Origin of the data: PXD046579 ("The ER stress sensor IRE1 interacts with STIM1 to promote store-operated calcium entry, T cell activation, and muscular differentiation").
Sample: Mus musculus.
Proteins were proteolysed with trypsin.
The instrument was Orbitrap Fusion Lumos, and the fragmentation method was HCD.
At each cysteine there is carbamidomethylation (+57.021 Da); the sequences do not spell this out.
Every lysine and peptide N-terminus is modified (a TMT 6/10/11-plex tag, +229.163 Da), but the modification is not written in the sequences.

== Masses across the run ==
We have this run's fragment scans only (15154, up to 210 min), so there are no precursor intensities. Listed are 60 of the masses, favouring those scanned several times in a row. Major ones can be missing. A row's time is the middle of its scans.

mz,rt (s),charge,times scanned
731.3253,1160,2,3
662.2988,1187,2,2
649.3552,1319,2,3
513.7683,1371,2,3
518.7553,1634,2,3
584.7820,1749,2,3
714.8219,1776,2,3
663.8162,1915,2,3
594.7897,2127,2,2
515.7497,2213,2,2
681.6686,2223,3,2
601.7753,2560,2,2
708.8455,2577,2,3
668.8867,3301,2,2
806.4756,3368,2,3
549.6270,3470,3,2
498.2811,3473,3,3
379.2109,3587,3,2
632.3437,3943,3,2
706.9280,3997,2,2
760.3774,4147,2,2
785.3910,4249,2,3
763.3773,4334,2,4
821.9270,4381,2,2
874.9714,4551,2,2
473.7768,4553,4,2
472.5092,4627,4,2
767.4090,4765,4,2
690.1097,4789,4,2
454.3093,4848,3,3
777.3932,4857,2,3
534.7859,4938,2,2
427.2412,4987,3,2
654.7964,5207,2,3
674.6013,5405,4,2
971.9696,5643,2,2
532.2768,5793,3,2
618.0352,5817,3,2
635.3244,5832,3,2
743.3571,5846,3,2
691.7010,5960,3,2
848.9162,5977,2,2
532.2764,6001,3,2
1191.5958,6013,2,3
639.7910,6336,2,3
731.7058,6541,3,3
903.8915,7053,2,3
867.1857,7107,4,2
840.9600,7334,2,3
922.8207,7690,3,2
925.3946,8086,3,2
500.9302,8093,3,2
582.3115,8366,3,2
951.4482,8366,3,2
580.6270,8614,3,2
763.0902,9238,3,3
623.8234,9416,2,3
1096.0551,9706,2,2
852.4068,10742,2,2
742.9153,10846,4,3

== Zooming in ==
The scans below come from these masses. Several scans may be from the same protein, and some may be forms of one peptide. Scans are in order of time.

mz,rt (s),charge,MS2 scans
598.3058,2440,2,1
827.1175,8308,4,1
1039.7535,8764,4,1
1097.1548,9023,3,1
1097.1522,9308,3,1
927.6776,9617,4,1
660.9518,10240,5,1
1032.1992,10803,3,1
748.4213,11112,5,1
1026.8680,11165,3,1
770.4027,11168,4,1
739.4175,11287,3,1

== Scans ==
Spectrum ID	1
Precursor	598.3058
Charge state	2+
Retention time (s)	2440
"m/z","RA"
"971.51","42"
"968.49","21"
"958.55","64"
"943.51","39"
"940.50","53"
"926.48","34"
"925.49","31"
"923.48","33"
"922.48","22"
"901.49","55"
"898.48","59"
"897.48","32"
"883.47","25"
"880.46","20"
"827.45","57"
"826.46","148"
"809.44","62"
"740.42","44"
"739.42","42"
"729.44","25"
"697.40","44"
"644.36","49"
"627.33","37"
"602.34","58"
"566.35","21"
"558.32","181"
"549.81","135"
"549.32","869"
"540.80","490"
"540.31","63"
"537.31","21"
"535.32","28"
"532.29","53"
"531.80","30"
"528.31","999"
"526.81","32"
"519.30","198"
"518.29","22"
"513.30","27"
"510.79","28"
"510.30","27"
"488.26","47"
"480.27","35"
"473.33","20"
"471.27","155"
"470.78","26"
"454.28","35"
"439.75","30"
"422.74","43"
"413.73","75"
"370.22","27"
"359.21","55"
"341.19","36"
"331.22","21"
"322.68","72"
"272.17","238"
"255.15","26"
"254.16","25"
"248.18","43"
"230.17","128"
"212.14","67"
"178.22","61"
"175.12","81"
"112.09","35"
Candidate sequences:
#1 EERLS[+79.9663]PR, 99%
Ion assignments: 112.09 R-NH3 immonium, 175.12 y_1, 230.17 intact tag, 254.16 y_2-H2O, 255.15 y_2-NH3, 272.17 y_2, 331.22 a_1, 341.19 y_3-H3PO4, 359.21 b_1, 370.22 b_4-H2O 2+, 413.73 b_5-H3PO4 2+, 454.28 y_4-H3PO4, 488.26 b_2, 549.32 precursor-H3PO4 2+, 627.33 b_3-NH3, 644.36 b_3, 740.42 b_4-NH3, 826.46 b_5-H3PO4

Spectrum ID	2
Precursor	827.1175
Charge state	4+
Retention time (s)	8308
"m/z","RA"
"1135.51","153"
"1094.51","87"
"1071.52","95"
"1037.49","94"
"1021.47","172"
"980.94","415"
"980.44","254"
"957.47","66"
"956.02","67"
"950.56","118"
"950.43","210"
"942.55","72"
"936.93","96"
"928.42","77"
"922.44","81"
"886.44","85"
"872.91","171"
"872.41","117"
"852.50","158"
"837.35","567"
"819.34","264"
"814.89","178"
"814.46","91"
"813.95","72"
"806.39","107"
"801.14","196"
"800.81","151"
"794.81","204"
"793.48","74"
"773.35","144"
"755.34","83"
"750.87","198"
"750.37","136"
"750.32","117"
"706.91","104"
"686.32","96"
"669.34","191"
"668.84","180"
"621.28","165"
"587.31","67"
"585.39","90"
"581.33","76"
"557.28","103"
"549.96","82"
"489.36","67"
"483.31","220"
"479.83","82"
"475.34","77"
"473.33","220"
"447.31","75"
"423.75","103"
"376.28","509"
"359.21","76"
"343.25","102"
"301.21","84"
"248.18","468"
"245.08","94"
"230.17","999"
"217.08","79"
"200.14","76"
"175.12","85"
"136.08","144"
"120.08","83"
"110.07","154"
Candidate sequences:
#1 EM[+15.9949]DESLANLSEDEYYS[+79.9663]EEERNAK, 99%
Ion assignments: 136.08 Y immonium, 230.17 intact tag, 359.21 b_1, 376.28 y_1, 423.75 y_5 2+, 447.31 y_2, 557.28 b_3-CH4SO, 587.31 y_8-H3PO4 2+, 621.28 b_3, 668.84 y_9-H3PO4 2+, 669.34 y_9-H3PO4 2+ isotope, 686.32 b_4-CH4SO, 750.32 b_4, 750.37 y_10-H3PO4 2+, 750.87 y_10-H3PO4 2+ isotope, 773.35 b_5-CH4SO, 814.89 y_11-H3PO4 2+, 819.34 b_5-H2O, 837.35 b_5, 872.41 y_12-H3PO4 2+, 872.91 y_12-H3PO4 2+ isotope, 886.44 b_6-CH4SO, 922.44 a_6, 936.93 y_13-H3PO4 2+, 950.43 b_6, 957.47 b_7-CH4SO, 980.44 y_14-H3PO4 2+, 980.94 y_14-H3PO4 2+ isotope, 1021.47 b_7, 1071.52 b_8-CH4SO, 1135.51 b_8

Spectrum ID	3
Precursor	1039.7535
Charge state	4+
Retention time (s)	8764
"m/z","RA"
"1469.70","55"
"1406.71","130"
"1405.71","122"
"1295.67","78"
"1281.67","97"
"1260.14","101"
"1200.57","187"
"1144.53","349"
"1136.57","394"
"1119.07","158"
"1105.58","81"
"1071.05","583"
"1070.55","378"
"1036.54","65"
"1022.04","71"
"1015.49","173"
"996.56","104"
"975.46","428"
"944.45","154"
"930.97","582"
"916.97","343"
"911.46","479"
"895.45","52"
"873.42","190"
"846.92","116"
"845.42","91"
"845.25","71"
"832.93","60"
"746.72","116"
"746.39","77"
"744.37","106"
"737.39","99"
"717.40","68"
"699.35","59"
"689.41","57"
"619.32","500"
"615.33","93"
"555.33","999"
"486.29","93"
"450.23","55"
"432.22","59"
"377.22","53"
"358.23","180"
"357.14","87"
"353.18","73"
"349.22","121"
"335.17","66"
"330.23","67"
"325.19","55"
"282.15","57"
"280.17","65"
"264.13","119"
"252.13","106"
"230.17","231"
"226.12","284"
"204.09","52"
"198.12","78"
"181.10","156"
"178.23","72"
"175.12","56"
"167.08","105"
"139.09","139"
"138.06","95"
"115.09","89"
Candidate sequences:
#1 QQEEEAAEPRPPTPAPLS[+79.9663]PPPSAPTAPQPSGDPLM[+15.9949]SR, 98%
Ion assignments: 175.12 y_1, 198.12 int PQ-CO, 226.12 int PQ, 230.17 intact tag, 264.13 int PPS-H2O, 282.15 int PPS, 330.23 a_1, 353.18 int PPSA, 357.14 int PSGD, 358.23 b_1, 450.23 int PPPSA, 486.29 b_2, 555.33 y_5-CH4SO, 615.33 b_3, 619.32 y_5, 699.35 b_10 2+, 744.37 b_4, 845.42 a_5, 846.92 b_13 2+, 873.42 b_5, 895.45 b_14 2+, 911.46 y_9-CH4SO, 930.97 b_15 2+, 944.45 b_6, 975.46 y_9, 1015.49 b_7, 1070.55 b_18-H3PO4 2+, 1071.05 b_18-H3PO4 2+ isotope, 1119.07 b_19-H3PO4 2+, 1136.57 y_11-CH4SO, 1144.53 b_8, 1200.57 y_11, 1405.71 y_14-CH4SO, 1406.71 y_14-CH4SO isotope, 1469.70 y_14

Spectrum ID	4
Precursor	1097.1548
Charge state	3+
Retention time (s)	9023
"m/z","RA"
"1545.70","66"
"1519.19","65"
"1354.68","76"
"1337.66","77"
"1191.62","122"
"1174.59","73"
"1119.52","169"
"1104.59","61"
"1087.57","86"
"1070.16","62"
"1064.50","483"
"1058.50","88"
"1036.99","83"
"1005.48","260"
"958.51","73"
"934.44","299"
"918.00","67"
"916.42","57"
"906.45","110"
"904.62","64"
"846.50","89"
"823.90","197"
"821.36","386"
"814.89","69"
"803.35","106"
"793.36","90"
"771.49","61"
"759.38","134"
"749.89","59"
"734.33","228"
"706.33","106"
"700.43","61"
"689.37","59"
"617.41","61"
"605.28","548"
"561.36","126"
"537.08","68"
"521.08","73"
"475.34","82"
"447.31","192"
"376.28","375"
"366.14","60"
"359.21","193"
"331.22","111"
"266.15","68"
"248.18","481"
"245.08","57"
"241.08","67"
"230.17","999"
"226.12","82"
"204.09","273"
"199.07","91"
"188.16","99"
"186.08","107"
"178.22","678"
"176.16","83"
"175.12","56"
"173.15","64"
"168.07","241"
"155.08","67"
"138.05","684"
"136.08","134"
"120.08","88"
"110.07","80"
Relative to scan 2, the neutral mass is about 16.00 Da lighter. Recurring here: that scan's b_1, y_1 and y_2. Moved by the same mass: scan 2's b_3 to 605.28, b_4 to 734.33, b_5 to 821.36, b_6 to 934.44, b_7 to 1005.48.
Candidate sequences:
#1 EMDESLANLS[+79.9663]EDEYYSEEERNAK, 99%
Ion assignments: 136.08 Y immonium, 230.17 intact tag, 245.08 int DE, 331.22 a_1, 359.21 b_1, 376.28 y_1, 447.31 y_2, 561.36 y_3, 605.28 b_3, 700.43 y_4-NH3, 706.33 a_4, 734.33 b_4, 759.38 y_10 2+, 793.36 a_5, 803.35 b_5-H2O, 814.89 y_11-H2O 2+, 821.36 b_5, 823.90 y_11 2+, 846.50 y_5, 906.45 a_6, 916.42 b_6-H2O, 934.44 b_6, 958.51 y_6-NH3, 1005.48 b_7, 1036.99 y_15-H3PO4 2+, 1064.50 precursor-H3PO4 3+, 1087.57 y_7-NH3, 1104.59 y_7, 1119.52 b_8, 1174.59 y_8-NH3, 1191.62 y_8, 1337.66 y_9-NH3, 1354.68 y_9, 1545.70 b_12-H3PO4

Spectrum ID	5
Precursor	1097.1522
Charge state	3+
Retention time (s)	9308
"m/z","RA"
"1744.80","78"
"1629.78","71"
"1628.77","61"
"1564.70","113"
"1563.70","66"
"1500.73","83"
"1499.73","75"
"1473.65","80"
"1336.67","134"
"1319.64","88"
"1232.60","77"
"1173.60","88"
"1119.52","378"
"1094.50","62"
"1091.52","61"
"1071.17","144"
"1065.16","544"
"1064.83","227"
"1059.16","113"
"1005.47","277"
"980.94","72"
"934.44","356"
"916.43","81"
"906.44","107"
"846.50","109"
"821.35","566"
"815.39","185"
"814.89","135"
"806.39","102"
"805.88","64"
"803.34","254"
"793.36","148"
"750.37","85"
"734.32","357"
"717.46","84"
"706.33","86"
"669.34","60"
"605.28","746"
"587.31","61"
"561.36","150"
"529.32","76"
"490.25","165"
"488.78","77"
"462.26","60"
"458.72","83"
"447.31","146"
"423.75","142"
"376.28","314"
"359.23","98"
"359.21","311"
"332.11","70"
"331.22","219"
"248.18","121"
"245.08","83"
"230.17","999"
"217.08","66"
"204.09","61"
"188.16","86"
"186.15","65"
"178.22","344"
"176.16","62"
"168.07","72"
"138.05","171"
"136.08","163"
Same precursor as scan 4, but 5 min later. A modification may sit on another residue here, which would move the fragments between the two sites. Recurring here: that scan's b_5, b_6, b_7, b_8, y_1, y_2, y_3 and y_5.
Candidate sequences:
#1 EMDESLANLSEDEYYS[+79.9663]EEERNAK, 99%
Ion assignments: 136.08 Y immonium, 217.08 int ES, 230.17 intact tag, 245.08 int DE, 331.22 a_1, 332.11 int DES, 359.21 b_1, 359.23 y_4 2+, 376.28 y_1, 423.75 y_5 2+, 447.31 y_2, 462.26 a_2, 490.25 b_2, 561.36 y_3, 587.31 y_8-H3PO4 2+, 605.28 b_3, 706.33 a_4, 717.46 y_4, 734.32 b_4, 750.37 y_10-H3PO4 2+, 793.36 a_5, 803.34 b_5-H2O, 814.89 y_11-H3PO4 2+, 815.39 y_11-H3PO4 2+ isotope, 821.35 b_5, 846.50 y_5, 906.44 a_6, 916.43 b_6-H2O, 934.44 b_6, 1005.47 b_7, 1091.52 a_8, 1119.52 b_8, 1173.60 y_8-H3PO4, 1232.60 b_9, 1319.64 b_10, 1336.67 y_9-H3PO4, 1499.73 y_10-H3PO4, 1500.73 y_10-H3PO4 isotope, 1563.70 b_12, 1564.70 b_12 isotope, 1628.77 y_11-H3PO4, 1629.78 y_11-H3PO4 isotope

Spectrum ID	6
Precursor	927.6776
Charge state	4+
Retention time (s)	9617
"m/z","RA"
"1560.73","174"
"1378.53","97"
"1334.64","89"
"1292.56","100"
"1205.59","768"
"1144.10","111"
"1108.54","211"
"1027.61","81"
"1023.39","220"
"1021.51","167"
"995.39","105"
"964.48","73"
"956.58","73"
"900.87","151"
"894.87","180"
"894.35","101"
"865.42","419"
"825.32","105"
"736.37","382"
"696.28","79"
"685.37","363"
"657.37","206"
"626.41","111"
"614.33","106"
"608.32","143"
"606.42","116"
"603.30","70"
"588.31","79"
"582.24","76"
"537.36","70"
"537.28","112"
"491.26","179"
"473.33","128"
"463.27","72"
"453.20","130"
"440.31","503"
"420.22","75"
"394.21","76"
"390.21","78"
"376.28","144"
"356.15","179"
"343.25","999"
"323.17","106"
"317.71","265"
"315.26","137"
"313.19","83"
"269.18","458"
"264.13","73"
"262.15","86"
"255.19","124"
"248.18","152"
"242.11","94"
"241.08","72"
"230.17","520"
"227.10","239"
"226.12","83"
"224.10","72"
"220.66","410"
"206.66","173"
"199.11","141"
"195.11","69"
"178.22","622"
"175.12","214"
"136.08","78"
Candidate sequences:
#1 LPPPPPQAPPEEENES[+79.9663]EPEEPSGVEGAAFQSR, 99%
Ion assignments: 175.12 y_1, 195.11 int PP, 199.11 int PE-CO, 224.10 int PSG-H2O, 226.12 int PQ, 227.10 int PE, 230.17 intact tag, 242.11 int PSG, 262.15 y_2, 315.26 a_1, 323.17 int PPQ, 343.25 b_1, 356.15 int PEE, 390.21 y_3, 394.21 int PPQA, 420.22 int PPPQ, 440.31 b_2, 453.20 int PPEE, 491.26 int PPPQA, 537.28 y_4, 537.36 b_3, 582.24 int PPEEE, 588.31 int PPPPQA, 603.30 y_12 2+, 608.32 y_5, 614.33 int PPPPPQ, 696.28 int PPEEEN, 736.37 y_7, 865.42 y_8, 956.58 b_7, 964.48 y_9, 1021.51 y_10, 1027.61 b_8, 1108.54 y_11, 1205.59 y_12, 1334.64 y_13, 1560.73 y_15

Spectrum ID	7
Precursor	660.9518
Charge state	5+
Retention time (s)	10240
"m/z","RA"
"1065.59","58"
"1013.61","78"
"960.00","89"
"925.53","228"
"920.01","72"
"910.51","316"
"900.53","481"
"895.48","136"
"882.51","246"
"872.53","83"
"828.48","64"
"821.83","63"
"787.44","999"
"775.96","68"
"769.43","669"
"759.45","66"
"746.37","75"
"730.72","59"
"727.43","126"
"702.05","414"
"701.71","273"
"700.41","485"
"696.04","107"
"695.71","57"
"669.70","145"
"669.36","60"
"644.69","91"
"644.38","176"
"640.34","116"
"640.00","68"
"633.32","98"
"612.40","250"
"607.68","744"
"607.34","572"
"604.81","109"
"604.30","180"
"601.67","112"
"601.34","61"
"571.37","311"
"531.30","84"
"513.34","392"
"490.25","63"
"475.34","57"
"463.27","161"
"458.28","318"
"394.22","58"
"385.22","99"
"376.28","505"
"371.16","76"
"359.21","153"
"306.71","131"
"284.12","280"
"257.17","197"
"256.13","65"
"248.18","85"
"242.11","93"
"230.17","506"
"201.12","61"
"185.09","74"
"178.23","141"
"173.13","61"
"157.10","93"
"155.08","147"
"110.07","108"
Candidate sequences:
#1 EVLESILSPGEPGDQKAS[+79.9663]PTDVHK, 55%
#2 EVLESILS[+79.9663]PGEPGDQKASPTDVHK, 45%
Ion assignments, taking the likeliest candidate: 110.07 H immonium, 155.08 int PG, 157.10 int SP-CO, 173.13 int SI-CO, 185.09 int SP, 201.12 int SI, 230.17 intact tag, 242.11 int SPG, 257.17 y_2 2+, 284.12 int PGE, 306.71 y_3 2+, 359.21 b_1, 371.16 int SPGE, 376.28 y_1, 458.28 b_2, 463.27 y_6 2+, 513.34 y_2, 571.37 b_3, 612.40 y_3, 640.00 y_13 3+, 640.34 y_13 3+ isotope, 700.41 b_4, 727.43 y_4, 759.45 a_5, 769.43 b_5-H2O, 775.96 y_10-H3PO4 2+, 787.44 b_5, 828.48 y_5, 872.53 a_6, 882.51 b_6-H2O, 900.53 b_6, 910.51 y_13-H3PO4 2+, 925.53 y_6, 1013.61 b_7, 1065.59 y_8-H3PO4

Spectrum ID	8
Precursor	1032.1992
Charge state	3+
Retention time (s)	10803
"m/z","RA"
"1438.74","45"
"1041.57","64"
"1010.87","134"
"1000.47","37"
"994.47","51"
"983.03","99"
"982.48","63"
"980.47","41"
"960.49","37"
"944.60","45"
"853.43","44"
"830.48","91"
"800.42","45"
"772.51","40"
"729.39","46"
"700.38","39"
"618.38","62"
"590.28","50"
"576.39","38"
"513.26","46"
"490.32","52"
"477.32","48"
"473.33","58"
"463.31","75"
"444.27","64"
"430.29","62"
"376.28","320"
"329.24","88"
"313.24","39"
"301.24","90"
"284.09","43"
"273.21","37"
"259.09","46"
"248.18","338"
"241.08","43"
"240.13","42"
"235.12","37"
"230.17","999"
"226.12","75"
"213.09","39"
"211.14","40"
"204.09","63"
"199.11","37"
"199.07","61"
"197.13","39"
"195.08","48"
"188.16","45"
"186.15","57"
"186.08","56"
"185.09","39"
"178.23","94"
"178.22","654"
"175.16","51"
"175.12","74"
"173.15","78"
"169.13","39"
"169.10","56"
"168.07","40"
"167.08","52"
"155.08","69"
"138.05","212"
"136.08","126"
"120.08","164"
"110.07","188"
Candidate sequences:
#1 VTYMEEERNFTTEQVTAM[+15.9949]LLSK, 90%
Ion assignments: 120.08 F immonium, 136.08 Y immonium, 230.17 intact tag, 301.24 a_1, 329.24 b_1, 376.28 y_1, 430.29 b_2, 463.31 y_2, 576.39 y_3, 772.51 y_5-CH4SO, 853.43 b_5, 944.60 y_7-CH4SO, 982.48 b_6, 994.47 b_14 2+, 1010.87 precursor-CH4SO 3+

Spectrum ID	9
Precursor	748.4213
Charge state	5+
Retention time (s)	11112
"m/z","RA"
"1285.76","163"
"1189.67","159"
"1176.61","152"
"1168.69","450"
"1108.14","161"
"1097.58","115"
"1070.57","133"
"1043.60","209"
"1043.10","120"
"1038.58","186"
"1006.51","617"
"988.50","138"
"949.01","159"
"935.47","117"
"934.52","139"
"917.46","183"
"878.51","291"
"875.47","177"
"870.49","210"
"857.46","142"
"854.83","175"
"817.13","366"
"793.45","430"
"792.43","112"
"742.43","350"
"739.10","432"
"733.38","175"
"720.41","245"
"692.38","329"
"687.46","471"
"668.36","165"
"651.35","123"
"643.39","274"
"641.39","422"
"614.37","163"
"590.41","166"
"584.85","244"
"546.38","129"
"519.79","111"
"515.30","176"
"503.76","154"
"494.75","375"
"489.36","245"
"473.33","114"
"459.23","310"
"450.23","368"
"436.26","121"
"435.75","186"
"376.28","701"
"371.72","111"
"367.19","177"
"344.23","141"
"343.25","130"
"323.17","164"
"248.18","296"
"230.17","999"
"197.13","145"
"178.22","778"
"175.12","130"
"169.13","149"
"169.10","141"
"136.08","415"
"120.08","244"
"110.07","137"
Candidate sequences:
#1 LM[+15.9949]NETTAVALAYGIYKQDLPALEEKPR, 90%
Ion assignments: 136.08 Y immonium, 175.12 y_1, 230.17 intact tag, 343.25 b_1, 435.75 y_5-NH3 2+, 584.85 y_8 2+, 641.39 y_9 2+, 733.38 b_4, 739.10 y_15 3+, 793.45 y_16 3+, 817.13 y_17 3+, 854.83 y_18 3+, 870.49 y_5-NH3, 878.51 y_19 3+, 917.46 b_6-H2O, 935.47 b_6, 988.50 b_7-H2O, 1006.51 b_7, 1108.14 y_15 2+, 1168.69 y_8, 1176.61 b_9, 1189.67 y_16 2+

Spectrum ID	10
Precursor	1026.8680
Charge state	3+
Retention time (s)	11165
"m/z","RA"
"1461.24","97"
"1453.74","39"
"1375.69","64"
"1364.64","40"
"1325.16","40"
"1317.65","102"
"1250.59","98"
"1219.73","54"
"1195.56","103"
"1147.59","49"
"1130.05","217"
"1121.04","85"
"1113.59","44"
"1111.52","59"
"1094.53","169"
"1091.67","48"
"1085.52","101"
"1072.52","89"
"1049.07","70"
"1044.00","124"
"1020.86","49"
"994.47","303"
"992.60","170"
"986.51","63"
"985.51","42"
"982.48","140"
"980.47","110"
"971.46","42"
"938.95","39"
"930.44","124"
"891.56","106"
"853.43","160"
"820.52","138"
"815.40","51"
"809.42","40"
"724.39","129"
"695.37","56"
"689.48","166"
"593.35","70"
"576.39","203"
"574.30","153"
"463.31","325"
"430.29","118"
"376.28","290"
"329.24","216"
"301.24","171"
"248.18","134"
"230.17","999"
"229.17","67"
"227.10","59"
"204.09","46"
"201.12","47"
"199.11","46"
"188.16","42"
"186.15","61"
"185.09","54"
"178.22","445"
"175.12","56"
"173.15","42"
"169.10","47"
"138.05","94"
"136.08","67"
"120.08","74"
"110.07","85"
Relative to scan 8, the neutral mass is about 15.99 Da lighter. Shared peaks include scan 8's b_1, b_2, b_5, b_6, b_14 2+, y_1, y_2 and y_3.
Candidate sequences:
#1 VTYMEEERNFTTEQVTAMLLSK, 99%
Ion assignments: 120.08 F immonium, 136.08 Y immonium, 201.12 int VT, 230.17 intact tag, 301.24 a_1, 329.24 b_1, 376.28 y_1, 430.29 b_2, 463.31 y_2, 576.39 y_3, 593.35 b_3, 689.48 y_4, 724.39 b_4, 815.40 b_11 2+, 820.52 y_5, 853.43 b_5, 891.56 y_6, 930.44 b_13 2+, 982.48 b_6, 992.60 y_7, 994.47 b_14 2+, 1020.86 precursor-H2O 3+, 1044.00 b_15 2+, 1049.07 y_16 2+, 1085.52 b_16-H2O 2+, 1091.67 y_8, 1094.53 b_16 2+, 1111.52 b_7, 1113.59 y_17 2+, 1121.04 b_17-H2O 2+, 1130.05 b_17 2+, 1195.56 b_18 2+, 1219.73 y_9, 1250.59 b_8-NH3, 1325.16 y_20 2+, 1364.64 b_9-NH3, 1375.69 y_21 2+

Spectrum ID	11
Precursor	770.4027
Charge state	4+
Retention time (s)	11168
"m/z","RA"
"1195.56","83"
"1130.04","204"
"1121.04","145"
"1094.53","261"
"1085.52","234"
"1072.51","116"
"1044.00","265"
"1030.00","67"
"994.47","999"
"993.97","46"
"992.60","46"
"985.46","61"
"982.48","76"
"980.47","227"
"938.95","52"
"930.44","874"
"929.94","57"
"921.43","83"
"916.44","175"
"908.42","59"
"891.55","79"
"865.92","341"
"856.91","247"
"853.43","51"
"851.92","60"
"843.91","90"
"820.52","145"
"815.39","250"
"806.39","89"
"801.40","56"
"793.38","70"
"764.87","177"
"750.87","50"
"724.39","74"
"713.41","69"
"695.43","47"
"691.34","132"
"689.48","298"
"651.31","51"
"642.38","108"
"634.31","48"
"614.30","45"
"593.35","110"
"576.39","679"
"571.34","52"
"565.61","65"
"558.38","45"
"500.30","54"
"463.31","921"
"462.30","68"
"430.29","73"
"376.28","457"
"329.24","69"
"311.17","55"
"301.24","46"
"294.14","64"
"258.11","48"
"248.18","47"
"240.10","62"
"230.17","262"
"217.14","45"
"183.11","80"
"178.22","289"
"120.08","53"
Same neutral mass as scan 10, at another charge and at about the same time. Recurring here: scan 10's b_18 2+, y_1, y_2, y_3, y_4, y_5, y_6 and y_7.
Candidate sequences:
#1 VTYMEEERNFTTEQVTAMLLSK, 99%
Ion assignments: 120.08 F immonium, 230.17 intact tag, 240.10 int EQ-H2O, 258.11 int EQ, 301.24 a_1, 329.24 b_1, 376.28 y_1, 430.29 b_2, 463.31 y_2, 558.38 y_3-H2O, 576.39 y_3, 593.35 b_3, 634.31 b_8 2+, 689.48 y_4, 691.34 b_9 2+, 724.39 b_4, 764.87 b_10 2+, 806.39 b_11-H2O 2+, 815.39 b_11 2+, 820.52 y_5, 853.43 b_5, 856.91 b_12-H2O 2+, 865.92 b_12 2+, 891.55 y_6, 921.43 b_13-H2O 2+, 930.44 b_13 2+, 982.48 b_6, 985.46 b_14-H2O 2+, 992.60 y_7, 994.47 b_14 2+, 1044.00 b_15 2+, 1085.52 b_16-H2O 2+, 1094.53 b_16 2+, 1121.04 b_17-H2O 2+, 1130.04 b_17 2+, 1195.56 b_18 2+

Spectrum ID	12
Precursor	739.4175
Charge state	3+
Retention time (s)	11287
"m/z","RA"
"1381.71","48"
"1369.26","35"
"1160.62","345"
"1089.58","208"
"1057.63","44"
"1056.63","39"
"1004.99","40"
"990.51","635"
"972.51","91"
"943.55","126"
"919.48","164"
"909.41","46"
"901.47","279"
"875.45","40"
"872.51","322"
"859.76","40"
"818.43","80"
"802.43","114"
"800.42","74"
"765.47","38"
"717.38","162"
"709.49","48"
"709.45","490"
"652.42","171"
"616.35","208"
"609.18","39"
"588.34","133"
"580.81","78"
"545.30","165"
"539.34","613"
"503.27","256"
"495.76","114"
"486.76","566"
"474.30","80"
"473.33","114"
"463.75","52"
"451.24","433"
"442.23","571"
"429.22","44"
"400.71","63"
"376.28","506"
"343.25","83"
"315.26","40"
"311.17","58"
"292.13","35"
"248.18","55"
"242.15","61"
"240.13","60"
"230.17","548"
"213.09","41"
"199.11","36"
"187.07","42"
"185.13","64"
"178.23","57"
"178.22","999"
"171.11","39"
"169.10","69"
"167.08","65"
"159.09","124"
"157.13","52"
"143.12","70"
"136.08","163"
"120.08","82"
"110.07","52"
Candidate sequences:
#1 LMNETTAVALAYGIYK, 99%
Ion assignments: 136.08 Y immonium, 143.12 int AV-CO, 157.13 int AL-CO, 171.11 int AV, 185.13 int AL, 230.17 intact tag, 242.15 int AVA, 292.13 int AYG, 315.26 a_1, 343.25 b_1, 376.28 y_1, 474.30 b_2, 539.34 y_2, 588.34 b_3, 652.42 y_3, 709.45 y_4, 717.38 b_4, 800.42 b_5-H2O, 818.43 b_5, 872.51 y_5, 901.47 b_6-H2O, 919.48 b_6, 943.55 y_6, 972.51 b_7-H2O, 990.51 b_7, 1056.63 y_7, 1057.63 y_7 isotope, 1089.58 b_8, 1160.62 b_9

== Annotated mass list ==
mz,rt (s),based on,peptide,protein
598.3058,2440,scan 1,EERLS[+79.9663]PR,Ppp1r18
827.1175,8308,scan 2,EM[+15.9949]DESLANLSEDEYYS[+79.9663]EEERNAK,Kdm1a
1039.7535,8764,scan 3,QQEEEAAEPRPPTPAPLS[+79.9663]PPPSAPTAPQPSGDPLM[+15.9949]SR,Ppp1r18
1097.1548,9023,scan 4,EMDESLANLS[+79.9663]EDEYYSEEERNAK,Kdm1a
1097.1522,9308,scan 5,EMDESLANLSEDEYYS[+79.9663]EEERNAK,Kdm1a
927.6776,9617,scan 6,LPPPPPQAPPEEENES[+79.9663]EPEEPSGVEGAAFQSR,Kdm1a
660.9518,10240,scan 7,EVLESILSPGEPGDQKAS[+79.9663]PTDVHK (site uncertain),Ppp1r18
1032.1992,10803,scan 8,VTYMEEERNFTTEQVTAM[+15.9949]LLSK,Hspa4
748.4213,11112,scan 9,LM[+15.9949]NETTAVALAYGIYKQDLPALEEKPR,Hspa4
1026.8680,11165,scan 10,VTYMEEERNFTTEQVTAMLLSK,Hspa4
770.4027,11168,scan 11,VTYMEEERNFTTEQVTAMLLSK,Hspa4
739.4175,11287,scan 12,LMNETTAVALAYGIYK,Hspa4 (or a close relative)

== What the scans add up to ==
- Scans 1, 3 and 7: 3 peptides of Phostensin (Ppp1r18, Q8BQ30). These scans cover residues 142-148, 217-240 and 395-431 of its 594 residues.
- Scans 2, 4, 5 and 6: 2 peptides of Lysine-specific histone demethylase 1A (Kdm1a, Q6ZQ88). These scans cover residues 123-145 and 152-183 of its 853 residues.
- Scans 8, 9, 10, 11 and 12: 3 peptides of Heat shock 70 kDa protein 4 (Hspa4, Q61316). These scans cover residues 103-124 and 170-196 of its 841 residues. 1 of the peptides could also come from a close relative.